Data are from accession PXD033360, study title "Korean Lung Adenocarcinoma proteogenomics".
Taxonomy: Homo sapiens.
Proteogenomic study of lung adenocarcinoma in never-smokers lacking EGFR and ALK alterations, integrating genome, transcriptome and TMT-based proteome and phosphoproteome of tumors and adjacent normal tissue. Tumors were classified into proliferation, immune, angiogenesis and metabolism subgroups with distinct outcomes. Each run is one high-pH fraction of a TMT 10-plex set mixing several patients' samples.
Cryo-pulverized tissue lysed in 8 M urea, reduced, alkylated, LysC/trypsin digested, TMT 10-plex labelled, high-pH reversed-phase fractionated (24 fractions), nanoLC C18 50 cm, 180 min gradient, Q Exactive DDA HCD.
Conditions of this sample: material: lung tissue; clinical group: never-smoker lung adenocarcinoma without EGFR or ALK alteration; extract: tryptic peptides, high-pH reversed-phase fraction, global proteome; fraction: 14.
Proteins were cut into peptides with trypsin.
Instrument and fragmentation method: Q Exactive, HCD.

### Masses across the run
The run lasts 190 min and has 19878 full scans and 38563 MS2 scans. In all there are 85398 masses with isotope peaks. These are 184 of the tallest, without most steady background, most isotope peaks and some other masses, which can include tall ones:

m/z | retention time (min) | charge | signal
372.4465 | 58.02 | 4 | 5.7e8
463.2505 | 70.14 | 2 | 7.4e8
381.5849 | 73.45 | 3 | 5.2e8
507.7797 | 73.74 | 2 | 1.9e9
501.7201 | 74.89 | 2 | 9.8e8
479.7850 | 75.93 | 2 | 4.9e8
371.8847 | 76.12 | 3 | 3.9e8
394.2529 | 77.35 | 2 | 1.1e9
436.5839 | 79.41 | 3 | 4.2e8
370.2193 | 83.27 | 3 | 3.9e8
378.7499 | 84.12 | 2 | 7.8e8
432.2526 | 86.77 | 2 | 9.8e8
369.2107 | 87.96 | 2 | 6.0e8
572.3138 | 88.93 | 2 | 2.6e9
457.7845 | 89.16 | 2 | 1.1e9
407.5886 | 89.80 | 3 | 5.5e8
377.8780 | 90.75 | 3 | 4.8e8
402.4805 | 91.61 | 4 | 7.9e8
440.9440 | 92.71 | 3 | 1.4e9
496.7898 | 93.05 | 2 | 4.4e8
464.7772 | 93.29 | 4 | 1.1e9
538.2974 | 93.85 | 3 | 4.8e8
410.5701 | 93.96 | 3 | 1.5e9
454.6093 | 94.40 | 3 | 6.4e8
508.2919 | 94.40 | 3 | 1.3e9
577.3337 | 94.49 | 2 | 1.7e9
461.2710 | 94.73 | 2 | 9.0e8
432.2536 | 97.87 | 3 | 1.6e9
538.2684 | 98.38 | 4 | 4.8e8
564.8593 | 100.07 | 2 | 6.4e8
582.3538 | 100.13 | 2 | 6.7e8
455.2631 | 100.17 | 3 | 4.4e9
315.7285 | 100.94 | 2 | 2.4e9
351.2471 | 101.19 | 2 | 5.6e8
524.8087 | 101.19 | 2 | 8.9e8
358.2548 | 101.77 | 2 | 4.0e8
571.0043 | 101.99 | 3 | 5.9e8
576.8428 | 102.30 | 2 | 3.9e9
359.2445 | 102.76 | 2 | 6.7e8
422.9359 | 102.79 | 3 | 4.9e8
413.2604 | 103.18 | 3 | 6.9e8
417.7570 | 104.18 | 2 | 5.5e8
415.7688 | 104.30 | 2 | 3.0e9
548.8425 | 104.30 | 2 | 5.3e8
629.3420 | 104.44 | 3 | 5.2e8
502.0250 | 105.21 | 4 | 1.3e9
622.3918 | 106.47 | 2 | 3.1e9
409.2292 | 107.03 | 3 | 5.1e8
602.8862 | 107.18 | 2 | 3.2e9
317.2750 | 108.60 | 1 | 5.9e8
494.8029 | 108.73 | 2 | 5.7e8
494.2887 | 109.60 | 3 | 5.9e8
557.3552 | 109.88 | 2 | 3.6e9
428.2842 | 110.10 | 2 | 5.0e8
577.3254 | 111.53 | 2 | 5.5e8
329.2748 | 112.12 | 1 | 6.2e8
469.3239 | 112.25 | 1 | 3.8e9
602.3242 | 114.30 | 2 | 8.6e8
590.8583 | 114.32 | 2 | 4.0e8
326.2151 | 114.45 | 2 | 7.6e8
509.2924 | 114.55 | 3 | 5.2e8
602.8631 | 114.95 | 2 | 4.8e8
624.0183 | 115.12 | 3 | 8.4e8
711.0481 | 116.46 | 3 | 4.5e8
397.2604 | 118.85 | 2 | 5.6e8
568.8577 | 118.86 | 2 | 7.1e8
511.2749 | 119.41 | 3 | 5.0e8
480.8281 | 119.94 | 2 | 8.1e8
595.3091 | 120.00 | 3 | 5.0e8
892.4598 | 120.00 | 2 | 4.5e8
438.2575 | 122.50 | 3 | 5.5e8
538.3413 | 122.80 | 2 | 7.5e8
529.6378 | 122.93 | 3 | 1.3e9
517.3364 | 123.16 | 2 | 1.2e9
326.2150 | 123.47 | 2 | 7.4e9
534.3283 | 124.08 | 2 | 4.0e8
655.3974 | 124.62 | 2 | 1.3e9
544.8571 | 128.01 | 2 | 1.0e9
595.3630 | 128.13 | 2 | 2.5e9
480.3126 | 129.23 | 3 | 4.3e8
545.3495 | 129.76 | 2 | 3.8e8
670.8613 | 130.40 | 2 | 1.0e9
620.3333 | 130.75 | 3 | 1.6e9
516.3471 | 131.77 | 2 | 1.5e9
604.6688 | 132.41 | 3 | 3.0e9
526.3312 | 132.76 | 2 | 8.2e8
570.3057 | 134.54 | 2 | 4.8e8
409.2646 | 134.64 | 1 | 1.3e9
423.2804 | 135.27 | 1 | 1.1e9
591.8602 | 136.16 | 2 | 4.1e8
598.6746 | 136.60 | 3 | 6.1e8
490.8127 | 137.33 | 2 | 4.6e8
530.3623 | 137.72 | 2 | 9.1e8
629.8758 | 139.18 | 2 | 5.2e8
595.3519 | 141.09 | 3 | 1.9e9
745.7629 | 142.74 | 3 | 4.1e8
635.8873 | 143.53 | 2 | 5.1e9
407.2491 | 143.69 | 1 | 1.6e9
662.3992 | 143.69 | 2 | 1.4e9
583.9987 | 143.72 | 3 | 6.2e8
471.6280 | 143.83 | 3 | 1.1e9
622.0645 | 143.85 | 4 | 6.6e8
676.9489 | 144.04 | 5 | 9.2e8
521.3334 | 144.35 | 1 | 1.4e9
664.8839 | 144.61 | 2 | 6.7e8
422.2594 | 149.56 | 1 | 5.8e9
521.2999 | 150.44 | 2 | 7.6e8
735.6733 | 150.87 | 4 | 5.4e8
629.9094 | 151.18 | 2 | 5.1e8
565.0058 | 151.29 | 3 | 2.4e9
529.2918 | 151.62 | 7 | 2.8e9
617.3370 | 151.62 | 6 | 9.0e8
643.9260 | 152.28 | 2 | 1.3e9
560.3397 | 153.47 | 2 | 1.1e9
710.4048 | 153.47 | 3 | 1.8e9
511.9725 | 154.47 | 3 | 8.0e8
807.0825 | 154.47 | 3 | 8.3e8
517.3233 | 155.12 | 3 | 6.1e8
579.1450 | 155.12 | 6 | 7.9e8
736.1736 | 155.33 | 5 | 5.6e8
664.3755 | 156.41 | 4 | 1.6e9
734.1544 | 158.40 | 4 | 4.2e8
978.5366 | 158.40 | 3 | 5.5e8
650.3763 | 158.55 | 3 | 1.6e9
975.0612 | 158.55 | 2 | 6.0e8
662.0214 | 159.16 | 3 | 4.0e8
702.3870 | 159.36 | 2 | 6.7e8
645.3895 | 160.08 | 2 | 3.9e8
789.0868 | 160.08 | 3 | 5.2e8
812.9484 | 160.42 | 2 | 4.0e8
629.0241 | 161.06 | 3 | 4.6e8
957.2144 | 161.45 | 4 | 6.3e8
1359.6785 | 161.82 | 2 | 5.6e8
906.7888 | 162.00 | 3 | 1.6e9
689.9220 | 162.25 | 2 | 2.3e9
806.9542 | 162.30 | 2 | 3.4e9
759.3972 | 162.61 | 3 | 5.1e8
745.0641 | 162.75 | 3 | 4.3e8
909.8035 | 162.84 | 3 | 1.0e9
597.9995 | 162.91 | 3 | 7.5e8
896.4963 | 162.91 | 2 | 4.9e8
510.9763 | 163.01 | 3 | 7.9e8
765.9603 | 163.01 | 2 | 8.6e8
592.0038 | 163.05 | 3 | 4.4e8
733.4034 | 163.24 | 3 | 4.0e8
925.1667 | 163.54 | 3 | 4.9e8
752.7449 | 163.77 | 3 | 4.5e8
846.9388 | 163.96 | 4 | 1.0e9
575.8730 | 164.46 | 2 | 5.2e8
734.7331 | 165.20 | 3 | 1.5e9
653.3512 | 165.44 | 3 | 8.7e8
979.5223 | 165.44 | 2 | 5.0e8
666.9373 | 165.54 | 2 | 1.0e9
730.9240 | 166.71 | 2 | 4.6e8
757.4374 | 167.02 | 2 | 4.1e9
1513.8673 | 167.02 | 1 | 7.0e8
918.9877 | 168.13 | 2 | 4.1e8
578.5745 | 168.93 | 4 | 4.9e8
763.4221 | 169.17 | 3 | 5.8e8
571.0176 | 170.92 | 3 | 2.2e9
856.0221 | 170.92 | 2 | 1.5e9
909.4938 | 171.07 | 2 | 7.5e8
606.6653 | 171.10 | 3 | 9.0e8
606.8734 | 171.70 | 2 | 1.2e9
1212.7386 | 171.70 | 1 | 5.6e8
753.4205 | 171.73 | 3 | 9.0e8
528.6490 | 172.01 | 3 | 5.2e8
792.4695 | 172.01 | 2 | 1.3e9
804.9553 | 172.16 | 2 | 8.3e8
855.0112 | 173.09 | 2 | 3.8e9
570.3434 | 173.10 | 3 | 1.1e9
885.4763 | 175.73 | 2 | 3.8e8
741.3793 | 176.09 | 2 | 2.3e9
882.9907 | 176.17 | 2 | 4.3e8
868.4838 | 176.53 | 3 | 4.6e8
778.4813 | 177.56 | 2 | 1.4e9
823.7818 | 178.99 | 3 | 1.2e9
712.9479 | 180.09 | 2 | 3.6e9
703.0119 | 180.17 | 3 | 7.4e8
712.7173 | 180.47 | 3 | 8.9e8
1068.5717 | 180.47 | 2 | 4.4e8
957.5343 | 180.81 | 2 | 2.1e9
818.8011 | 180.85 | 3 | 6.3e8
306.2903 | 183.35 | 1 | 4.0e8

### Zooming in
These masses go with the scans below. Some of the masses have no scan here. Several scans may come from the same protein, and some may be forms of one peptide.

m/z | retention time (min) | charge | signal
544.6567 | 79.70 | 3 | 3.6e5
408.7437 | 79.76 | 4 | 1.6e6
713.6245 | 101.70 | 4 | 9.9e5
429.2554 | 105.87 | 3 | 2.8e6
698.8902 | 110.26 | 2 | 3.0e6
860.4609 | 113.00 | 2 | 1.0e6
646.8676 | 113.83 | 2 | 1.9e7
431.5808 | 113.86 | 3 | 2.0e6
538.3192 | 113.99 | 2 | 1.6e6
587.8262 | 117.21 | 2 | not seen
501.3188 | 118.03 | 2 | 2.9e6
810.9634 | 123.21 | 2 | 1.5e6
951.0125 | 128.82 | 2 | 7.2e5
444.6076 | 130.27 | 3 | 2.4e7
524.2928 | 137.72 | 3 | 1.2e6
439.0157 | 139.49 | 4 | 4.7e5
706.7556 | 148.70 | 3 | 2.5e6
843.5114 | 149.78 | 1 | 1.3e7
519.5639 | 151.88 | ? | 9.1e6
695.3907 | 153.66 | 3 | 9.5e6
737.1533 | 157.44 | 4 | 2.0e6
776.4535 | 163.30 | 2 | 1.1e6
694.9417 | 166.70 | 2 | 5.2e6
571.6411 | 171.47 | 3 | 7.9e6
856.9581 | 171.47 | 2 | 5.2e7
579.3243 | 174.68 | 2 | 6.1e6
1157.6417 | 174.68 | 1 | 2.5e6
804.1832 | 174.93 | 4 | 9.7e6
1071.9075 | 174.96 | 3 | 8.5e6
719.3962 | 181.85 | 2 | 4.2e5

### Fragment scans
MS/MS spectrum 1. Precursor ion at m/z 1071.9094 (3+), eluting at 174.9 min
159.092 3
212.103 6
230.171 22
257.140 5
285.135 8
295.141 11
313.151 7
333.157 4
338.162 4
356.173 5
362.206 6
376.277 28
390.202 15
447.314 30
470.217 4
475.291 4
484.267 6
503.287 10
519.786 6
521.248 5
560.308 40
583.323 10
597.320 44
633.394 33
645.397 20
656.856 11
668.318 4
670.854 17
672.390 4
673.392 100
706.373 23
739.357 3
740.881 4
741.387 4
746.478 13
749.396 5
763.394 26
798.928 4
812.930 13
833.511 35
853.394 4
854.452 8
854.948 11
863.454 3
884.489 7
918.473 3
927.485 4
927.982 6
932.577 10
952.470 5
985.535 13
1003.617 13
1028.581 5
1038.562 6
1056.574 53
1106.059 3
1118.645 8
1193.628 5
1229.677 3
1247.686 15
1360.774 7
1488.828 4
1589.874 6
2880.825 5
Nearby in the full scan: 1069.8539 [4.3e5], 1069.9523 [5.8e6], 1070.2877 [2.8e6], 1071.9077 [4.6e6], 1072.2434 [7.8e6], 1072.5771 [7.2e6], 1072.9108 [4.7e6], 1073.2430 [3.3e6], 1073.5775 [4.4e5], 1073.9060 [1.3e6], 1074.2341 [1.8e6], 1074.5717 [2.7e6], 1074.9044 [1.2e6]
Marked peaks:
673.392	b4+
1056.574	b8+
597.320	b9++
560.308	b3+
833.511	y5+
633.394	y3+
447.314	y2+
376.277	y1+
763.394	b12++
706.373	b11++
230.171	tag ion
645.397	a4+
670.854	b10++
1247.686	y9+
390.202	b1+
1003.617	y7+
985.535	b7+
746.478	y4+
812.930	b13++
295.141	PNT-H2O internal
854.948	b14-H2O++ iso1
503.287	b2+
932.577	y6+
1118.645	y8+
285.135	HF internal
854.452	b14-H2O++
1360.774	y10+
884.489	b6+
313.151	PNT internal
1589.874	y12+
1038.562	b8-H2O+
212.103	PN internal
362.206	a1+
927.982	b15++ iso1
257.140	HF-CO internal
1028.581	a8+
1193.628	b9+
521.248	PNTAH internal
356.173	AHF internal
470.217	HFAN internal
1488.828	y11+
668.318	PNTAHF internal
927.485	b15++
333.157	FAN internal
475.291	a2+
159.092	W immonium
918.473	b15-H2O++
1229.677	y9-H2O+
1106.059	b18++
863.454	b14++
Top candidate: [TMT6plex]-C[Carbamidomethyl]LGIPNTAHFANVTQIEDAVSLWAK[TMT6plex] [near certain, 99%]
Source protein: Splicing factor 3A subunit 3 (SF3A3, Q12874)

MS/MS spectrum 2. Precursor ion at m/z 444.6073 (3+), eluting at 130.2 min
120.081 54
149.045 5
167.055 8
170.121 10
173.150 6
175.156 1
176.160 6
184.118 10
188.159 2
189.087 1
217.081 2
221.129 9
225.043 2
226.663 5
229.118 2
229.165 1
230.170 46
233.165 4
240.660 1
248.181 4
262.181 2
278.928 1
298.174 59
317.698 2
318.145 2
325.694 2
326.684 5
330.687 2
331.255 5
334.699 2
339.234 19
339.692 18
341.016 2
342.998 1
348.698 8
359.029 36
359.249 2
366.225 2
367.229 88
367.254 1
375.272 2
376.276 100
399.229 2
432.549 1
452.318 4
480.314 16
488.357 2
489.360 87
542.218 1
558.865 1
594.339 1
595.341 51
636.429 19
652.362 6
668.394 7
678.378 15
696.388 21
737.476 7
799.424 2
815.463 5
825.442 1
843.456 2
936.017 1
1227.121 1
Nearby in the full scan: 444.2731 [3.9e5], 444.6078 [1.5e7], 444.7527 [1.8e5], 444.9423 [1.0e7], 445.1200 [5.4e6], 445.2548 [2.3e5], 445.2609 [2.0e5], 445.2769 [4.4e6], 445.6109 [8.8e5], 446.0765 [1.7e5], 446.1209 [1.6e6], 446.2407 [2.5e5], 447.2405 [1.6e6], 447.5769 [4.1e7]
Marked peaks:
376.276	y1+
367.229	b1+
489.360	y2+
298.174	b3++
120.081	F immonium
595.341	b3+
230.170	tag ion
696.388	b4+
339.234	a1+
636.429	y3+
339.692	b4-H2O++
480.314	b2+
678.378	b4-H2O+
184.118	b1++
348.698	b4++
737.476	y4+
668.394	a4+
815.463	a5+
452.318	a2+
229.118	LD internal
359.249	y1-NH3+
843.456	b5+
217.081	DT internal
825.442	b5-H2O+
240.660	b2++
189.087	DT-CO internal
Top candidate: [TMT6plex]-HLDTFLK[TMT6plex] [near certain, 99%]
Source protein: Thiopurine S-methyltransferase (TPMT, P51580)

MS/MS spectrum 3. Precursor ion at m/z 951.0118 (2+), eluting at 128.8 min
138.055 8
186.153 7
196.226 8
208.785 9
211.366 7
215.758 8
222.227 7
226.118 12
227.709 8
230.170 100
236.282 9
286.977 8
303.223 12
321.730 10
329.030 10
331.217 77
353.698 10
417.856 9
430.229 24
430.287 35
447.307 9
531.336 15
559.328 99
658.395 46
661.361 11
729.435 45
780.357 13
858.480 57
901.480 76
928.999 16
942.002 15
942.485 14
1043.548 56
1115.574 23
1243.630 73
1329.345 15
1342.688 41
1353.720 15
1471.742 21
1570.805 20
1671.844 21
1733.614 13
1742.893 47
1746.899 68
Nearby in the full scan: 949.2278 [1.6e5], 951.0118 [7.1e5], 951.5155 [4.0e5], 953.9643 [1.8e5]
Marked peaks:
230.170	tag ion
559.328	b3+
331.217	b1+
1243.630	y12+
858.480	b6+
1043.548	y10+
658.395	b4+
729.435	b5+
1342.688	y13+
430.287	b2+
430.229	y4+
1115.574	b9+
1471.742	y14+
1570.805	y15+
1353.720	b11-NH3+
942.002	precursor-H2O++
531.336	a3+
226.118	PQ internal
303.223	a1+
Top candidate: [TMT6plex]-TVEVAEGEAVRTPQSV [near certain, 99%]
Source protein: Protein LYRIC (MTDH, Q86UE4)

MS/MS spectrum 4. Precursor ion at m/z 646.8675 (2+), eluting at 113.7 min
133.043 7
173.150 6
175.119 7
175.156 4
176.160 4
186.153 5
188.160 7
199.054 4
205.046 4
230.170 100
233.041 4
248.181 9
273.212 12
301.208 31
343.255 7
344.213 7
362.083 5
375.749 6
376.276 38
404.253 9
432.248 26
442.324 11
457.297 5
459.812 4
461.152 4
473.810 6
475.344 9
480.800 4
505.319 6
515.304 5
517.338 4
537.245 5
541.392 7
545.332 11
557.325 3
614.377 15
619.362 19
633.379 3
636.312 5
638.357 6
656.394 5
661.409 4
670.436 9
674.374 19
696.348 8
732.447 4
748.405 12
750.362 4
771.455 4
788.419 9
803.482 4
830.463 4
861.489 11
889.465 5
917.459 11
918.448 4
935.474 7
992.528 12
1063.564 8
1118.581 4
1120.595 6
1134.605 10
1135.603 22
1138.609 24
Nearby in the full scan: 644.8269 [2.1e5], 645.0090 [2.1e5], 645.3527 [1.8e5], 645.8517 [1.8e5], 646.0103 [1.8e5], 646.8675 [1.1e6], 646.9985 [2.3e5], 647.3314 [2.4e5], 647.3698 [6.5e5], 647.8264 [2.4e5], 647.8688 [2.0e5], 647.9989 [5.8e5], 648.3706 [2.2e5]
Marked peaks:
230.170	tag ion
376.276	y1+
301.208	b1+
432.248	b2+
674.374	b4+
619.362	y3+
748.405	y4+
273.212	a1+
992.528	y6+
917.459	b6+
861.489	y5+
545.332	b3+
404.253	a2+
788.419	b5+
505.319	y2+
638.357	precursor-NH3++
889.465	a6+
517.338	a3+
Top candidate: [TMT6plex]-AMLENEK[TMT6plex] [near certain, 99%]
Source protein: Moesin (MSN, P26038)

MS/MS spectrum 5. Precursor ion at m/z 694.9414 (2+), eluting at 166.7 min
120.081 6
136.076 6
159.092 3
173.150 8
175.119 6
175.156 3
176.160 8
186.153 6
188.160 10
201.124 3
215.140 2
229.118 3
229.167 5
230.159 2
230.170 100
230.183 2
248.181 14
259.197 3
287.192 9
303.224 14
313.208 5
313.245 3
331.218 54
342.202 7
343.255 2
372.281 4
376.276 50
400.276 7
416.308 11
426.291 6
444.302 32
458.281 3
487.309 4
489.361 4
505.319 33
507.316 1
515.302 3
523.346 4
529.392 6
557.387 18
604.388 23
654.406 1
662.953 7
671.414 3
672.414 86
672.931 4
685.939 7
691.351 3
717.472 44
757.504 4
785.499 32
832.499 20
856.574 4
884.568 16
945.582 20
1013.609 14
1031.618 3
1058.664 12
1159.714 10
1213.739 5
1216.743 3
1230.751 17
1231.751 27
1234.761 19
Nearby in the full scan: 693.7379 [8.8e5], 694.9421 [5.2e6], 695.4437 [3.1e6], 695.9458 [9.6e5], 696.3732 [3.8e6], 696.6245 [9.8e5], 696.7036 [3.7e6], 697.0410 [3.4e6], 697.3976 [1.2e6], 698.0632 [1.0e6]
Marked peaks:
230.170	tag ion
672.414	b4+
331.218	b1+
376.276	y1+
717.472	y4+
505.319	y2+
444.302	b2+
785.499	b5+
604.388	y3+
945.582	y6+
832.499	y5+
557.387	b3+
884.568	b6+
1013.609	b7+
303.224	a1+
1058.664	y7+
416.308	a2+
342.202	ILD internal
685.939	precursor-H2O++
426.291	b2-H2O+
529.392	a3+
757.504	a5+
856.574	a6+
487.309	y2-H2O+
229.118	LD internal
201.124	LD-CO internal
654.406	b4-H2O+
Top candidate: [TMT6plex]-TILDLVEK[TMT6plex] [near certain, 99%]
Source protein: Lysine-specific demethylase 4A (KDM4A, O75164)

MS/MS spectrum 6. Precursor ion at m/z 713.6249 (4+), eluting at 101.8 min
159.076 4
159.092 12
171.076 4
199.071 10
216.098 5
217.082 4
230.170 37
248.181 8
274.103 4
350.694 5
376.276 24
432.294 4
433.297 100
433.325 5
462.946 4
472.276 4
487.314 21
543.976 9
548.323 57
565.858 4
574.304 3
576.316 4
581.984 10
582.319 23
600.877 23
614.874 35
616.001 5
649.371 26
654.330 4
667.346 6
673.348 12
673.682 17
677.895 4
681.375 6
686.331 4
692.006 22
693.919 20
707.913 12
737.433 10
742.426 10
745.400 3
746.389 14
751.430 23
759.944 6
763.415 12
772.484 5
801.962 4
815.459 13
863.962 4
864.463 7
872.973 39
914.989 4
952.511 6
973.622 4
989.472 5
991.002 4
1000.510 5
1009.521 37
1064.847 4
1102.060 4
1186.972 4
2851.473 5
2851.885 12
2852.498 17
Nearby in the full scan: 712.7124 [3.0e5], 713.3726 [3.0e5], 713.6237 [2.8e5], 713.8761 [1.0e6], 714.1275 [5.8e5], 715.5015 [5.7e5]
Marked peaks:
433.297	y2+
548.323	y3+
872.973	b11++
1009.521	b14++
230.170	tag ion
614.874	b7++
649.371	y4+
376.276	y1+
751.430	b9++
582.319	b11+++
487.314	b4++
673.682	b14+++ iso1
746.389	y5-NH3+
815.459	b10++
159.092	W immonium
763.415	y5+
707.913	b8++
673.348	b14+++
199.071	DT-H2O internal
742.426	b9-H2O++
543.976	b10+++
864.463	b11-NH3++
1000.510	b14-H2O++
216.098	SQ internal
616.001	b12+++
2851.473	precursor+
989.472	y8-NH3+
973.622	b4+
863.962	b11-H2O++
914.989	b12-NH3++
1102.060	b16++
217.082	DT internal
274.103	DTG internal
472.276	b8+++
159.076	SA internal
745.400	y5-H2O+
Top candidate: [TMT6plex]-RK[TMT6plex]TEPSAWSQDTGDANTN[Deamidated]GK[TMT6plex] [near certain, 99%]
Source protein: Protein LYRIC (MTDH, Q86UE4)

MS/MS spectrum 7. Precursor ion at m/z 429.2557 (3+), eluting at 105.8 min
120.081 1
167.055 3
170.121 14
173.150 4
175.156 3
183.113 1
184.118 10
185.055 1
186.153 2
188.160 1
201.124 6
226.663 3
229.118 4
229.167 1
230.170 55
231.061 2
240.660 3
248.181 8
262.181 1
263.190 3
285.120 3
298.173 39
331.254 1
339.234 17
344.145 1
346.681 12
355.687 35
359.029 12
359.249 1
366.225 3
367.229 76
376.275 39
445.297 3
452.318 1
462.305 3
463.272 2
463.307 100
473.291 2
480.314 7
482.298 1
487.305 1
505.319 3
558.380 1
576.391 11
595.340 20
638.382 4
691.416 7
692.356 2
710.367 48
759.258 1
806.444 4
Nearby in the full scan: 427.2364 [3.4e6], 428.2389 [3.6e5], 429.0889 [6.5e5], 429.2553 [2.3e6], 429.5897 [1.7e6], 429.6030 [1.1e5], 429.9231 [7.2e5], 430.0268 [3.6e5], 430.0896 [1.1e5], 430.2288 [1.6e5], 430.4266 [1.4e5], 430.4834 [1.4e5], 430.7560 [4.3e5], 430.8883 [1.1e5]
Marked peaks:
463.307	y2+
367.229	b1+
230.170	tag ion
710.367	b4+
376.275	y1+
298.173	b3++
355.687	b4++
595.340	b3+
339.234	a1+
346.681	b4-H2O++
576.391	y3+
184.118	b1++
480.314	b2+
691.416	y4+
201.124	LS internal
229.118	LD internal
806.444	y5+
462.305	b2-H2O+
240.660	b2++
445.297	y2-H2O+
692.356	b4-H2O+
231.061	DD internal
344.145	LDD internal
452.318	a2+
359.249	y1-NH3+
183.113	LS-H2O internal
558.380	y3-H2O+
Top candidate: [TMT6plex]-HLDDLSK[TMT6plex] [near certain, 99%]
Source protein: Periodic tryptophan protein 2 homolog (PWP2, Q15269)

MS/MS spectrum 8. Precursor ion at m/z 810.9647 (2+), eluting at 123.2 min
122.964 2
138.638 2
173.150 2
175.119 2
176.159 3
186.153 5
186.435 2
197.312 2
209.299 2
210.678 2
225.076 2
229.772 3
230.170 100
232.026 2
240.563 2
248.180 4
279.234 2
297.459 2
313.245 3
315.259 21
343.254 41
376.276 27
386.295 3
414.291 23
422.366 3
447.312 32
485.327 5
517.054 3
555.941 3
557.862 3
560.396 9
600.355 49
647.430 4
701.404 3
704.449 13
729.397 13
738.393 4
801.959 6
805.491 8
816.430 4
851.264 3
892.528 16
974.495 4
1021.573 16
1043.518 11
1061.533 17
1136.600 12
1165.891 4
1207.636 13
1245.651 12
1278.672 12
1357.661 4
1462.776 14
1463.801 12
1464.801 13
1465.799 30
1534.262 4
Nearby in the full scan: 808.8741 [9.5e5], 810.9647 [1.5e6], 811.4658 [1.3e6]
Marked peaks:
230.170	tag ion
600.355	b4+
343.254	b1+
447.312	y2+
376.276	y1+
414.291	b2+
315.259	a1+
1061.533	b9+
1021.573	y8+
892.528	y7+
729.397	b5+
1207.636	y10+
704.449	y5+
1278.672	y11+
1245.651	b11+
1136.600	y9+
1043.518	b9-H2O+
560.396	y3+
805.491	y6+
801.959	precursor-H2O++
485.327	b3+
816.430	b6+
647.430	y4+
974.495	b8+
701.404	a5+
386.295	a2+
Top candidate: [TMT6plex]-LAADESTGSIAK[TMT6plex] [near certain, 99%]
Source protein: Fructose-bisphosphate aldolase A (ALDOA, P04075)

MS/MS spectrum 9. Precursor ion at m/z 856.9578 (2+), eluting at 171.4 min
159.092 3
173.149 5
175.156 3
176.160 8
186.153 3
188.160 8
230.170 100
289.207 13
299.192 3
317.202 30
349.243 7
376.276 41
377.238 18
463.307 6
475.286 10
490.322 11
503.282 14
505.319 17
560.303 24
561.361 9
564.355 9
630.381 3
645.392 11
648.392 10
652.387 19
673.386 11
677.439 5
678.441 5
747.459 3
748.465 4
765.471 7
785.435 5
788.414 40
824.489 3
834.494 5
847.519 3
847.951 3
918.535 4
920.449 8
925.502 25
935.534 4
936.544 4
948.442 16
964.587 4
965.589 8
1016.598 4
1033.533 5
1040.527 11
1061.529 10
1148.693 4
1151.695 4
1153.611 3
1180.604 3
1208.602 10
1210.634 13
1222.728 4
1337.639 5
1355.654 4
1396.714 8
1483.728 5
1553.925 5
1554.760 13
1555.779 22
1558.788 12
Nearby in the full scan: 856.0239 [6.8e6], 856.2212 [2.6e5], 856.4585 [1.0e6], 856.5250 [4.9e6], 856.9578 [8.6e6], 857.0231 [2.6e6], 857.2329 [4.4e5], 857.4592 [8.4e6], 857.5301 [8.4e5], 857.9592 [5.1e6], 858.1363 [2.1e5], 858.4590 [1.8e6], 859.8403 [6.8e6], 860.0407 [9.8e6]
Marked peaks:
230.170	tag ion
376.276	y1+
788.414	b5+
317.202	b1+
925.502	y5+
560.303	b3+
652.387	y3+
505.319	y2+
948.442	b6+
503.282	b2+
289.207	a1+
1210.634	y8+
1040.527	y6+
645.392	a4+
673.386	b4+
1061.529	b7+
475.286	a2+
1208.602	b8+
1396.714	y9+
920.449	a6+
765.471	y4+
1337.639	b9+
1033.533	a7+
847.951	precursor-H2O++
747.459	y4-H2O+
1153.611	y7+
159.092	W immonium
1180.604	a8+
Top candidate: [TMT6plex]-SWGIDC[Carbamidomethyl]LFEK[TMT6plex] [near certain, 99%]
Source protein: Thiopurine S-methyltransferase (TPMT, P51580)
Probably co-isolated: [TMT6plex]-FLASVSTVLTSK[TMT6plex], 2+, precursor 856.02. Ions: y2+ 463.307, b2+ 490.322, b3+ 561.361, y3+ 564.355, b4+ 648.392, y4+ 677.439, b6+ 834.494, b7+ 935.534, y7+ 964.587

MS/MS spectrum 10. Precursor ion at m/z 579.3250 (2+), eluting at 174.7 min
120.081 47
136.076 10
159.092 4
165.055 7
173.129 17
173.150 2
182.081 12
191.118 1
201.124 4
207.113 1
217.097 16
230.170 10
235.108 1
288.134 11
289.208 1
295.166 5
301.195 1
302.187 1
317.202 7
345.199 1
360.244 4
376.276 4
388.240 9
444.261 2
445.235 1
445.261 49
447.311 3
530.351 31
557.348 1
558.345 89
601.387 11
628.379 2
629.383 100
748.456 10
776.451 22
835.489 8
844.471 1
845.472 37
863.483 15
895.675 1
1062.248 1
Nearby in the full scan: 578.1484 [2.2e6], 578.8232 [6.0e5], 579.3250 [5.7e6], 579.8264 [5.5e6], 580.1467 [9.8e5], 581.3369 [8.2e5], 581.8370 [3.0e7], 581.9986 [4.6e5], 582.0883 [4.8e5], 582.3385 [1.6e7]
Marked peaks:
629.383	b5+
558.345	b4+
445.261	b3+
120.081	F immonium
845.472	b7-H2O+
530.351	a4+
776.451	b6+
173.129	SL-CO internal
217.097	FS-H2O internal
863.483	b7+
182.081	y1+
601.387	a5+
748.456	a6+
136.076	Y immonium
230.170	tag ion
388.240	b2+
835.489	a7+
317.202	b1+
295.166	y2+
360.244	a2+
201.124	SL internal
289.208	a1+
207.113	FS-CO internal
235.108	FS internal
Top candidate: [TMT6plex]-SAGLAFSLY [near certain, 99%]
Source protein: Serpin H1 (SERPINH1, P50454)

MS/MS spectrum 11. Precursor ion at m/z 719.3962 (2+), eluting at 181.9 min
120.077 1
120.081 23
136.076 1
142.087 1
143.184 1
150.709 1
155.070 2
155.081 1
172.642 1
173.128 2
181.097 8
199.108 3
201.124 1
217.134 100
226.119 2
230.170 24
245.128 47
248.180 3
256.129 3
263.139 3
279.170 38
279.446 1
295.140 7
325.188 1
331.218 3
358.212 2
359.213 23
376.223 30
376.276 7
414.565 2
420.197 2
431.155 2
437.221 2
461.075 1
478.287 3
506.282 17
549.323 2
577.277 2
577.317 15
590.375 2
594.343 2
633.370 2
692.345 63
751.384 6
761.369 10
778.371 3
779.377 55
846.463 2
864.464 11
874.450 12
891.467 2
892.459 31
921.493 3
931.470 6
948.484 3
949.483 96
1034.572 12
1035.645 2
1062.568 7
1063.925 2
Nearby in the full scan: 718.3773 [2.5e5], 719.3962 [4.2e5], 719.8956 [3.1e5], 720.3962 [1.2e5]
Marked peaks:
217.134	PF-CO internal
949.483	b7+
692.345	b4+
779.377	b5+
245.128	PF internal
279.170	y2+
892.459	b6+
376.223	y3+
230.170	tag ion
120.081	F immonium
359.213	b1+
506.282	b2+
577.317	b3+
874.450	b6-H2O+
1034.572	a8+
864.464	a6+
761.369	b5-H2O+
1062.568	b8+
751.384	a5+
931.470	b7-H2O+
478.287	a2+
921.493	a7+
331.218	a1+
549.323	a3+
358.212	y3-H2O+
173.128	SL-CO internal
201.124	SL internal
Top candidate: [TMT6plex]-EFADSLGIPFL [near certain, 99%]
Source protein: Ras-related protein Rab-1A (RAB1A, P62820) (or a close relative)

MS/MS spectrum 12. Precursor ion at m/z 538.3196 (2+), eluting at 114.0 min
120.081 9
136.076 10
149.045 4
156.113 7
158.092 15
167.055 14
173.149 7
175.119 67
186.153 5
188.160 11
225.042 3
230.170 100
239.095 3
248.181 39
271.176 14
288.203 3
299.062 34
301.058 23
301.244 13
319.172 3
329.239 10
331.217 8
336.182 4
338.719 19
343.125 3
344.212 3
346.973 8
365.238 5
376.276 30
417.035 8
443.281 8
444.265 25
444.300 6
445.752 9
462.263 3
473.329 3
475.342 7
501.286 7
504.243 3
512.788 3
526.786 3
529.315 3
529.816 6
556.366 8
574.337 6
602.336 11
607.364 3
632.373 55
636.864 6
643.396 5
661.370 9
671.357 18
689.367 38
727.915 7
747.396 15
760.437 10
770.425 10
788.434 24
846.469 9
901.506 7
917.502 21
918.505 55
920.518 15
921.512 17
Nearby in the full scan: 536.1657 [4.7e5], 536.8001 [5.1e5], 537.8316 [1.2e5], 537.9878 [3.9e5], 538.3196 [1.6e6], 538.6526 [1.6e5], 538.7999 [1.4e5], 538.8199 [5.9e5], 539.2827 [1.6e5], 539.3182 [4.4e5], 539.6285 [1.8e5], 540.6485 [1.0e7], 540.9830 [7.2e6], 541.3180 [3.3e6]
Marked peaks:
230.170	tag ion
175.119	y1+
632.373	y6+
689.367	b5+
444.265	b2+
788.434	b6+
671.357	b5-H2O+
158.092	y1-NH3+
747.396	y7+
271.176	y2-NH3+
301.244	a1+
602.336	b4+
329.239	b1+
770.425	b6-H2O+
760.437	a6+
661.370	a5+
501.286	b3+
574.337	a4+
288.203	y2+
529.315	precursor-H2O++
Top candidate: [TMT6plex]-VDGTSVLR [near certain, 99%]
Source protein: Macrophage-stimulating protein receptor (MST1R, Q04912)

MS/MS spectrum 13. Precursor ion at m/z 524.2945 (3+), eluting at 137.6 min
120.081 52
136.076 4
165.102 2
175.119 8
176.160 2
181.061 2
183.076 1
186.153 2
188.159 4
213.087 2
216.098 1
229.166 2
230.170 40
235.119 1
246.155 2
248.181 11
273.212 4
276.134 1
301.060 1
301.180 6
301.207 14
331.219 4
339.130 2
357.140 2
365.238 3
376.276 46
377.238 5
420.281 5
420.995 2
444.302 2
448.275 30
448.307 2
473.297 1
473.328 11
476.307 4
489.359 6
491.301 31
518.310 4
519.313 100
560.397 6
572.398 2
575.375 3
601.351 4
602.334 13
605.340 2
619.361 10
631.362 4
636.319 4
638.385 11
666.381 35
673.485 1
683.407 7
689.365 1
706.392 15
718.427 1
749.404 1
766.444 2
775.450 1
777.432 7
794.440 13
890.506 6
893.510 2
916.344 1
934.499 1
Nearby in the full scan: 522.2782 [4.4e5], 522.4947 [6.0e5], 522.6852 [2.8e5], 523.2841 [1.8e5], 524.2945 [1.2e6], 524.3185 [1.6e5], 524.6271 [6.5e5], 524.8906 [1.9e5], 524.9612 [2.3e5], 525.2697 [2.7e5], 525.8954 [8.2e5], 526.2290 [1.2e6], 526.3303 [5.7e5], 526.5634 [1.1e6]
Marked peaks:
519.313	b3+
120.081	F immonium
376.276	y1+
230.170	tag ion
666.381	b4+
491.301	y2+
448.275	b2+
706.392	y4+
301.207	b1+
602.334	y3-NH3+
794.440	b5+
638.385	a4+
619.361	y3+
777.432	y5+
301.180	y3-H2O++
420.281	a2+
601.351	y3-H2O+
273.212	a1+
766.444	a5+
246.155	y2++
689.365	y4-NH3+
934.499	b7-H2O+
276.134	FQ internal
216.098	SQ internal
473.297	y2-H2O+
Top candidate: [TMT6plex]-AFAFQASQDK[TMT6plex] [near certain, 99%]
Source protein: E3 ubiquitin-protein ligase makorin-2 (MKRN2, Q9H000)

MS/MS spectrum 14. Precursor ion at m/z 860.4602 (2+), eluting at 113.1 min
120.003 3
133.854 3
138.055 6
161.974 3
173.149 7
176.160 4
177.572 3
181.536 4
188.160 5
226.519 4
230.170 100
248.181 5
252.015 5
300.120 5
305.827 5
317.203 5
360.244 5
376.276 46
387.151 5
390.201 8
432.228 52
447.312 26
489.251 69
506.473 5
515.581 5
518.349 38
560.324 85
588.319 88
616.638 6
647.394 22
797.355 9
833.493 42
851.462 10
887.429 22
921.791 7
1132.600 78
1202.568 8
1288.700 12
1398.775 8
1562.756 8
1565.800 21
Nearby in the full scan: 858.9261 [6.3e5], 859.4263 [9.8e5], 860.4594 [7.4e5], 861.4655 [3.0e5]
Marked peaks:
230.170	tag ion
588.319	b4+
560.324	a4+
1132.600	y9+
489.251	b3+
432.228	b2+
376.276	y1+
833.493	y6+
518.349	y3+
447.312	y2+
647.394	y4+
887.429	b7+
1288.700	y11+
851.462	precursor-H2O++
1202.568	b10+
317.203	b1+
387.151	PSDS internal
300.120	PSD internal
Top candidate: [TMT6plex]-SDGVPSDSVEAAK[TMT6plex] [near certain, 99%]
Source protein: Nucleosome assembly protein 1-like 4 (NAP1L4, Q99733)

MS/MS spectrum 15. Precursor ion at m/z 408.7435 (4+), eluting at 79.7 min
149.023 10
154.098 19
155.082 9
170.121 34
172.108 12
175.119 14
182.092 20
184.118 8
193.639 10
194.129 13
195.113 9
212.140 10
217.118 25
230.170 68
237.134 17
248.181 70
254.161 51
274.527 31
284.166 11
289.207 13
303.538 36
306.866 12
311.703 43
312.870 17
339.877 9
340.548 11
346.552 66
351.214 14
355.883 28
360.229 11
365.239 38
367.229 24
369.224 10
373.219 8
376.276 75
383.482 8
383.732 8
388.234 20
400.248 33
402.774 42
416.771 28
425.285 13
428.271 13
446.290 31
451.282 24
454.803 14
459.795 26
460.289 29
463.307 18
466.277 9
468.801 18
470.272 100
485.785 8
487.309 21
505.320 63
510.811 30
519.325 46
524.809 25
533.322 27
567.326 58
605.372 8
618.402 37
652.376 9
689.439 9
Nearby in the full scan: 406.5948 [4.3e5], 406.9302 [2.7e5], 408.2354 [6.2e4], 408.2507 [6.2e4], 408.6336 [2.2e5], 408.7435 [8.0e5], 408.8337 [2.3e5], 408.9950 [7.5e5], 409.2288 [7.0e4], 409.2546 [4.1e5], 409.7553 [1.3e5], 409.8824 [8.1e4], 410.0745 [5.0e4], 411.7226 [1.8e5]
Marked peaks:
470.272	y4+
230.170	tag ion
567.326	y5+
311.703	b3-NH3++
460.289	b6-NH3++
355.883	b7+++
416.771	b5-NH3++
533.322	b7++
459.795	b6-H2O++
524.809	b7-NH3++
217.118	y2+
388.234	b8+++
468.801	b6++
312.870	b6+++
351.214	PRP internal
425.285	b5++
360.229	b4-NH3++
284.166	y5++
193.639	b1++
373.219	y3+
Top candidate: [TMT6plex]-RPRPLSEPPRPT [near certain, 98%]
Source protein: Macrophage-stimulating protein receptor (MST1R, Q04912)

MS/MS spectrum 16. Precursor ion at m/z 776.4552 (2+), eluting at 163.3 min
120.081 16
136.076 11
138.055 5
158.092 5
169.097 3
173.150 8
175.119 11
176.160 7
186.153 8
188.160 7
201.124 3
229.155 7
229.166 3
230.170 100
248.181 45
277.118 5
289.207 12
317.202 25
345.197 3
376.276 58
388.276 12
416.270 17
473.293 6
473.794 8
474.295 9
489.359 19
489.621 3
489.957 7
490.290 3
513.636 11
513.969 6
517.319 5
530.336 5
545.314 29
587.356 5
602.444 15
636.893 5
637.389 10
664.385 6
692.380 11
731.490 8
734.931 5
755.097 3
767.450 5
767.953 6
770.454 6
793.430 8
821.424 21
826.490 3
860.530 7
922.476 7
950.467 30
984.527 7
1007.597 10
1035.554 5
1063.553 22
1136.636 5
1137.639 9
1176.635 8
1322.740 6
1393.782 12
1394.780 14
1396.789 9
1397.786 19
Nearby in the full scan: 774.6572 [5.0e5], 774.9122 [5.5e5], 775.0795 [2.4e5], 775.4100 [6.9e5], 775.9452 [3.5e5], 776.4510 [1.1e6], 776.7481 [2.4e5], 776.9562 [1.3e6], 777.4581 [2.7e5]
Marked peaks:
230.170	tag ion
376.276	y1+
950.467	b6+
545.314	b3+
317.202	b1+
1063.553	b7+
821.424	b5+
489.359	y2+
416.270	b2+
120.081	F immonium
602.444	y3+
388.276	a2+
289.207	a1+
692.380	b4+
1007.597	y6+
1176.635	b8+
793.430	a5+
731.490	y4+
922.476	a6+
860.530	y5+
664.385	a4+
767.953	precursor-H2O++ iso1
1136.636	y7+
517.319	a3+
277.118	EF internal
1035.554	a7+
767.450	precursor-H2O++
Top candidate: [TMT6plex]-SVEFEELLK[TMT6plex] [near certain, 99%]
Source protein: Splicing factor 3A subunit 3 (SF3A3, Q12874)

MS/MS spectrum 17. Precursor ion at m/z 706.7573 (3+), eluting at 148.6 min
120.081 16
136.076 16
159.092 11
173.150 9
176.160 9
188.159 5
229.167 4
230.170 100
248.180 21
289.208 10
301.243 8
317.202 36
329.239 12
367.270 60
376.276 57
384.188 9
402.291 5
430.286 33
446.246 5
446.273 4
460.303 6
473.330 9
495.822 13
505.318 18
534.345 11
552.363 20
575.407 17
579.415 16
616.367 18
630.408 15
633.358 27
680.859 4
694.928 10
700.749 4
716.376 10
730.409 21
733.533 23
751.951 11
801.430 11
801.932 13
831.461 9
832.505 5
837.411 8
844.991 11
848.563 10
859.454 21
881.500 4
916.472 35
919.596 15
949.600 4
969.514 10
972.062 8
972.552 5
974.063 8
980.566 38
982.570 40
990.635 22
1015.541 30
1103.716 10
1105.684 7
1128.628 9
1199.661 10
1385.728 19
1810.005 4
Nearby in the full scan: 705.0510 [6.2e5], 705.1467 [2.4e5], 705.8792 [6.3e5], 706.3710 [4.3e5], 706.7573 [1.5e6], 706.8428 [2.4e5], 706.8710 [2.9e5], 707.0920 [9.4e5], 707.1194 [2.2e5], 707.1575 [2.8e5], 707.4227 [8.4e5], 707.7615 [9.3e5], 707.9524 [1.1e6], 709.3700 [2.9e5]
Marked peaks:
230.170	tag ion
367.270	y2++
376.276	y1+
317.202	b1+
916.472	b6+
430.286	b2+
1015.541	b7+
733.533	y2+
990.635	y5+
859.454	b5+
730.409	b4+
552.363	y6++
1385.728	b11+
616.367	b3+
630.408	y8++
919.596	y4+
495.822	y5++
844.991	y11++
751.951	y10++
159.092	W immonium
289.208	a1+
1199.661	b9+
694.928	y9++
1103.716	y6+
848.563	y3+
1128.628	b8+
831.461	a5+
460.303	y4++
402.291	a2+
700.749	precursor-H2O+++
Top candidate: [TMT6plex]-SLWNEGVLAADK[TMT6plex]K[TMT6plex] [near certain, 99%]
Source protein: Neutrophil cytosol factor 2 (NCF2, P19878)

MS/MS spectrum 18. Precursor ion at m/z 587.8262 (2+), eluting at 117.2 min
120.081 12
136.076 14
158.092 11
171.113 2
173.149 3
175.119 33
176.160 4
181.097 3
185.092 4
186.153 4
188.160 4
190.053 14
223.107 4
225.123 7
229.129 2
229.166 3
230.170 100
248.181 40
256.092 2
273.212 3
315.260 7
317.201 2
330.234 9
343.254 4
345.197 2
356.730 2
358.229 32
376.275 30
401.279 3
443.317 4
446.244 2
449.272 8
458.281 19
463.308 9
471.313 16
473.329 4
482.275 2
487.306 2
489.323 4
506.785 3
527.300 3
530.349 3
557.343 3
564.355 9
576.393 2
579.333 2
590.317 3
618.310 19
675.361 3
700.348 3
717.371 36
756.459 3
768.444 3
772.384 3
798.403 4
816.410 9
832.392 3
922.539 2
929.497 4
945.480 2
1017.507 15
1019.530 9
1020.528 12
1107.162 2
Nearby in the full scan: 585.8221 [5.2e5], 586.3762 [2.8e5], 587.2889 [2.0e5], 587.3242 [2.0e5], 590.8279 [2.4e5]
Marked peaks:
230.170	tag ion
717.371	y6+
175.119	y1+
458.281	b2+
618.310	b3+
158.092	y1-NH3+
816.410	b5+
315.260	a1+
343.254	b1+
798.403	b5-H2O+
929.497	b6+
557.343	y5+
590.317	a3+
700.348	y6-NH3+
832.392	y7+
229.129	y2-NH3+
Top candidate: [TMT6plex]-IDC[Carbamidomethyl]PTLAR [near certain, 98%]
Source protein: cGMP-dependent 3',5'-cyclic phosphodiesterase (PDE2A, O00408)

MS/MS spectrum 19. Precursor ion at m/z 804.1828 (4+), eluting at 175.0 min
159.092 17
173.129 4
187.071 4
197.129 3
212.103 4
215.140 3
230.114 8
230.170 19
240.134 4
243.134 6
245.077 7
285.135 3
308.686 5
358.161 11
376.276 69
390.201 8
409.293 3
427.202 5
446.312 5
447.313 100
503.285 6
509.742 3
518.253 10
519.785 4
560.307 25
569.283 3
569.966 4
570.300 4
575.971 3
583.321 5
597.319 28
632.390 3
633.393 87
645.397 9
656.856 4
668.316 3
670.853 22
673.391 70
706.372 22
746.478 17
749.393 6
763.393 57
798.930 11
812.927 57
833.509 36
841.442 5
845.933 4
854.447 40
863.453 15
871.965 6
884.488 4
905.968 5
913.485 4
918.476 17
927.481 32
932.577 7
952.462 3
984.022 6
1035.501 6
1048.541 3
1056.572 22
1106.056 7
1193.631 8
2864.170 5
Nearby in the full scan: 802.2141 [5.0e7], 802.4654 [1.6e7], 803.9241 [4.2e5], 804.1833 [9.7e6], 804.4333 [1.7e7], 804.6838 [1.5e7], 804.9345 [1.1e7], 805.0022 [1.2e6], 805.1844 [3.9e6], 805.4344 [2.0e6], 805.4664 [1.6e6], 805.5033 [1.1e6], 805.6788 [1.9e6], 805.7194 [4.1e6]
The same neutral mass as scan 1, at another charge and at about the same time. Shared peaks include that scan's b15++, b18++, y1+, y2+, y3+, y4+, y5+ and y6+.
Marked peaks:
447.313	y2+
633.393	y3+
673.391	b4+
376.276	y1+
763.393	b12++
812.927	b13++
854.447	b14-H2O++
833.509	y5+
927.481	b15++
597.319	b9++
560.307	b3+
1056.572	b8+
706.372	b11++
670.853	b10++
230.170	tag ion
746.478	y4+
159.092	W immonium
918.476	b15-H2O++
863.453	b14++
358.161	IED internal
645.397	a4+
230.114	TQ internal
1193.631	b9+
390.201	b1+
245.077	ED internal
1106.056	b18++
932.577	y6+
503.285	b2+
984.022	b16++
243.134	IE internal
308.686	y3-NH3++
212.103	PN internal
884.488	b6+
187.071	DA internal
215.140	IE-CO internal
285.135	HF internal
668.316	PNTAHF internal
1048.541	b17++
Top candidate: [TMT6plex]-C[Carbamidomethyl]LGIPNTAHFANVTQIEDAVSLWAK[TMT6plex] [near certain, 99%]
Source protein: Splicing factor 3A subunit 3 (SF3A3, Q12874)

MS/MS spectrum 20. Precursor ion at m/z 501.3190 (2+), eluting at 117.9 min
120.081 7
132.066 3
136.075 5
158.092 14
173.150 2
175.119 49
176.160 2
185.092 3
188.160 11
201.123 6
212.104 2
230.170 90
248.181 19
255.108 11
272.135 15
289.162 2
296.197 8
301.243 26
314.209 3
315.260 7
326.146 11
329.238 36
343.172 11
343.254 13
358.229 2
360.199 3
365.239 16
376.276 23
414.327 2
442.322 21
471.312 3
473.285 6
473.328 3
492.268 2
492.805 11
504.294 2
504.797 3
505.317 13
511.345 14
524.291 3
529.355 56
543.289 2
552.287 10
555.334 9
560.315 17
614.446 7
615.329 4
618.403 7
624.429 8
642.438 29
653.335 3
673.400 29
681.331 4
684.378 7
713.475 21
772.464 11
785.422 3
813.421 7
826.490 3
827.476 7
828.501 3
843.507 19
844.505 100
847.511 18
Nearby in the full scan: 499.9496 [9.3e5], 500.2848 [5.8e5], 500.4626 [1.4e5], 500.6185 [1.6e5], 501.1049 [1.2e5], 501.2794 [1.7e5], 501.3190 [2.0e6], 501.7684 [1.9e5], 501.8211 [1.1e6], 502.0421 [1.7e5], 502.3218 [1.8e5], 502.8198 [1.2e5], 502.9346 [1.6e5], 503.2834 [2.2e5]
Marked peaks:
230.170	tag ion
529.355	b3+
175.119	y1+
329.238	b1+
673.400	y6+
642.438	b4+
301.243	a1+
442.322	b2+
713.475	b5+
560.315	y5+
272.135	y2-NH3+
158.092	y1-NH3+
511.345	b3-H2O+
492.805	precursor-NH3++
343.172	y3-NH3+
624.429	b4-H2O+
296.197	ISI-H2O internal
614.446	a4+
201.123	IS internal
473.285	y4+
360.199	y3+
314.209	ISI internal
289.162	y2+
414.327	a2+
543.289	y5-NH3+
Top candidate: [TMT6plex]-VISIANR [near certain, 99%]
Source protein: Apoptosis facilitator Bcl-2-like protein 14 (BCL2L14, Q9BZR8)

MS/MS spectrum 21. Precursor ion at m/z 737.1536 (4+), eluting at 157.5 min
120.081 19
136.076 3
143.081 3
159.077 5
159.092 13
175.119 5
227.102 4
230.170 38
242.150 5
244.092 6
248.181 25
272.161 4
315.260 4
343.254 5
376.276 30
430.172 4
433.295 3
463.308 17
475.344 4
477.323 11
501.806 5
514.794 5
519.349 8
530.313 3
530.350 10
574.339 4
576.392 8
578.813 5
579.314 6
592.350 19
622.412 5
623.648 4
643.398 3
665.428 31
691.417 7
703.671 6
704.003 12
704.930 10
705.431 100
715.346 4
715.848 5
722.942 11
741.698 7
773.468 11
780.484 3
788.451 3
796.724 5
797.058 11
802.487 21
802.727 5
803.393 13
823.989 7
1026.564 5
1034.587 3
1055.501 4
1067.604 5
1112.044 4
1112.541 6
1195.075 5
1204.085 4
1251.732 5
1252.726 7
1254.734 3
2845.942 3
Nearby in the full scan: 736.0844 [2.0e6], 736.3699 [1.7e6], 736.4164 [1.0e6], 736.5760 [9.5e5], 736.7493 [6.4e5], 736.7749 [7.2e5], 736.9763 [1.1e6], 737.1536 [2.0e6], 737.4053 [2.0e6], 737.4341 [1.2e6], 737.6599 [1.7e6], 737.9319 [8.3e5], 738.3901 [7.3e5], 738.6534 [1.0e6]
Marked peaks:
705.431	y4+
230.170	tag ion
665.428	y8++
376.276	y1+
802.487	y5+
592.350	y12+++
159.092	W immonium
477.323	y2+
722.942	y9++
773.468	y10++
576.392	y3+
823.989	y11++
244.092	NE internal
242.150	LQ internal
159.077	b2+
272.161	b3+
430.172	NEW internal
227.102	PE internal
530.313	DGK[TMT6plex] internal
143.081	AA internal
643.398	DGK[TMT6plex]L internal
Top candidate: SALQSINEWAAQTTDGK[TMT6plex]LPEVTK[TMT6plex] [near certain, 99%]
Source protein: Serpin H1 (SERPINH1, P50454)

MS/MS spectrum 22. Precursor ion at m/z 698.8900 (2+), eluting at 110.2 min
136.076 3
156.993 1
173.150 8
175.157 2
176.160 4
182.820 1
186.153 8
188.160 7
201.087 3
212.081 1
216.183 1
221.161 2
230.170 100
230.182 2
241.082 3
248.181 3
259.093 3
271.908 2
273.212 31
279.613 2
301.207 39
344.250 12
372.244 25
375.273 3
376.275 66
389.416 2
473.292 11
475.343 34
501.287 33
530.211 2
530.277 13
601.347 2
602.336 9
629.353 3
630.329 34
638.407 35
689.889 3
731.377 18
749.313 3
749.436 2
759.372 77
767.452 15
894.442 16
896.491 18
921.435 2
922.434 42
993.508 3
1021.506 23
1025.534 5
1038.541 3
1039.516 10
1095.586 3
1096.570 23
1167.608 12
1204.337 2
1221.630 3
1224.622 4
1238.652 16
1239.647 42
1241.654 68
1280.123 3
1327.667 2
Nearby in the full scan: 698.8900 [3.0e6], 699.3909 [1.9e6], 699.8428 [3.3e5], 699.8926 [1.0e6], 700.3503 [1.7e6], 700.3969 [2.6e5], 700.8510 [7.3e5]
Marked peaks:
230.170	tag ion
759.372	b5+
376.275	y1+
922.434	b6+
301.207	b1+
638.407	y3+
630.329	b4+
475.343	y2+
501.287	b3+
273.212	a1+
372.244	b2+
1096.570	y7+
1021.506	b7+
896.491	y5+
731.377	a5+
894.442	a6+
767.452	y4+
344.250	a2+
473.292	a3+
602.336	a4+
1025.534	y6+
259.093	Q[Deamidated]E internal
201.087	AQ[Deamidated] internal
993.508	a7+
241.082	Q[Deamidated]E-H2O internal
136.076	Y immonium
689.889	precursor-H2O++
749.436	y4-H2O+
Top candidate: [TMT6plex]-AAQ[Deamidated]EEYVK[TMT6plex] [near certain, 99%]
Source protein: Fructose-bisphosphate aldolase A (ALDOA, P04075)

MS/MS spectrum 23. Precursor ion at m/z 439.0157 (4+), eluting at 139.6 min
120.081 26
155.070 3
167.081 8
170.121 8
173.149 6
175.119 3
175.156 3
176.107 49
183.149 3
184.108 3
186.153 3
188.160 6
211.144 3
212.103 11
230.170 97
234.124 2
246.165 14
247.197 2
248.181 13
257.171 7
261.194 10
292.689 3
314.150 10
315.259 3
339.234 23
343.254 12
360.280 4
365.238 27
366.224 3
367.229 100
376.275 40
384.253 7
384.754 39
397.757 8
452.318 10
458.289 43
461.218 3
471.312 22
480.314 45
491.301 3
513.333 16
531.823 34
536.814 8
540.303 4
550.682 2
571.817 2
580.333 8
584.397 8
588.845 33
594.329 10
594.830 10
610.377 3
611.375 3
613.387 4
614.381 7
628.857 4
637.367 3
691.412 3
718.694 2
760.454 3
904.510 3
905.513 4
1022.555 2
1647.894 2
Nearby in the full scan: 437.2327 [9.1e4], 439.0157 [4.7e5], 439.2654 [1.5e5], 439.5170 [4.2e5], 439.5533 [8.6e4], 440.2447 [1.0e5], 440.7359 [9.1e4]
Marked peaks:
230.170	tag ion
376.275	y1+
471.312	b2+
513.333	y2+
343.254	b1+
584.397	b3+
397.757	y5++
257.171	y2++
315.259	a1+
292.689	y3++
Top candidate: [TMT6plex]-LQIVEM[Oxidation]PLAHK[TMT6plex] [very likely, 90%]
Source protein: Serpin H1 (SERPINH1, P50454)

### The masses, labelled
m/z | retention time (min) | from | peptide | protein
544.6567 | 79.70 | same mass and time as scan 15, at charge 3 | [TMT6plex]-RPRPLSEPPRPT | MST1R
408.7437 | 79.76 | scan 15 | [TMT6plex]-RPRPLSEPPRPT | MST1R
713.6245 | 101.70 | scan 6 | [TMT6plex]-RK[TMT6plex]TEPSAWSQDTGDANTN[Deamidated]GK[TMT6plex] | MTDH
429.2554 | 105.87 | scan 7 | [TMT6plex]-HLDDLSK[TMT6plex] | PWP2
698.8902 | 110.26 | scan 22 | [TMT6plex]-AAQ[Deamidated]EEYVK[TMT6plex] | ALDOA
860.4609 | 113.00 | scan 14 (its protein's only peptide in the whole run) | [TMT6plex]-SDGVPSDSVEAAK[TMT6plex] | NAP1L4 (rests on one peptide)
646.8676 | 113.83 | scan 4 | [TMT6plex]-AMLENEK[TMT6plex] | MSN
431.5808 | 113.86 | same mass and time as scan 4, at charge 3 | [TMT6plex]-AMLENEK[TMT6plex] | MSN
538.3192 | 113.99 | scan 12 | [TMT6plex]-VDGTSVLR | MST1R
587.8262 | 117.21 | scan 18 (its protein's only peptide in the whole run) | [TMT6plex]-IDC[Carbamidomethyl]PTLAR | PDE2A (rests on one peptide)
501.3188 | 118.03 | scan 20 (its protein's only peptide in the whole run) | [TMT6plex]-VISIANR | BCL2L14 (rests on one peptide)
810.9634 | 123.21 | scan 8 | [TMT6plex]-LAADESTGSIAK[TMT6plex] | ALDOA
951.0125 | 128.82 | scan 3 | [TMT6plex]-TVEVAEGEAVRTPQSV | MTDH
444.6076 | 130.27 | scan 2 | [TMT6plex]-HLDTFLK[TMT6plex] | TPMT
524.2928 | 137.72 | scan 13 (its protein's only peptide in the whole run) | [TMT6plex]-AFAFQASQDK[TMT6plex] | MKRN2 (rests on one peptide)
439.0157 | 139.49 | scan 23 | [TMT6plex]-LQIVEM[Oxidation]PLAHK[TMT6plex] | SERPINH1
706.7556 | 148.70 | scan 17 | [TMT6plex]-SLWNEGVLAADK[TMT6plex]K[TMT6plex] | NCF2
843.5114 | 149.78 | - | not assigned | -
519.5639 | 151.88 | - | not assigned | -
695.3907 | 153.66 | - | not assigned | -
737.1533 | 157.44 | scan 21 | SALQSINEWAAQTTDGK[TMT6plex]LPEVTK[TMT6plex] | SERPINH1
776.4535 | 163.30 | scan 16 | [TMT6plex]-SVEFEELLK[TMT6plex] | SF3A3
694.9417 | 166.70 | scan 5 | [TMT6plex]-TILDLVEK[TMT6plex] | KDM4A
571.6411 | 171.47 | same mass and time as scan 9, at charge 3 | [TMT6plex]-SWGIDC[Carbamidomethyl]LFEK[TMT6plex] | TPMT
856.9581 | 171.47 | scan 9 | [TMT6plex]-SWGIDC[Carbamidomethyl]LFEK[TMT6plex] | TPMT
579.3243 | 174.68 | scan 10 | [TMT6plex]-SAGLAFSLY | SERPINH1
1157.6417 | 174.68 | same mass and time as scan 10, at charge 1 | [TMT6plex]-SAGLAFSLY | SERPINH1
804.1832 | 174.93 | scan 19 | [TMT6plex]-C[Carbamidomethyl]LGIPNTAHFANVTQIEDAVSLWAK[TMT6plex] | SF3A3
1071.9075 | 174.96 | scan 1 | [TMT6plex]-C[Carbamidomethyl]LGIPNTAHFANVTQIEDAVSLWAK[TMT6plex] | SF3A3
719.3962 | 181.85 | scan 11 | [TMT6plex]-EFADSLGIPFL | RAB1A (or a close relative)

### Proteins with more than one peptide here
- Scans 1, 16 and 19: 2 peptides of Splicing factor 3A subunit 3 (SF3A3, Q12874). These scans cover residues 107-115 and 437-461 of its 501 residues.
- Scans 2 and 9: 2 peptides of Thiopurine S-methyltransferase (TPMT, P51580). These scans cover residues 52-58 and 229-238 of its 245 residues.
- Scans 3 and 6: 2 peptides of Protein LYRIC (MTDH, Q86UE4). These scans cover residues 132-147 and 315-334 of its 582 residues.
- Scans 8 and 22: 2 peptides of Fructose-bisphosphate aldolase A (ALDOA, P04075). These scans cover residues 31-42 and 323-330 of its 364 residues.
- Scans 10, 21 and 23: 3 peptides of Serpin H1 (SERPINH1, P50454). These scans cover residues 47-55, 168-190 and 253-263 of its 418 residues.
- Scans 12 and 15: 2 peptides of Macrophage-stimulating protein receptor (MST1R, Q04912). These scans cover residues 670-677 and 1389-1400 of its 1400 residues.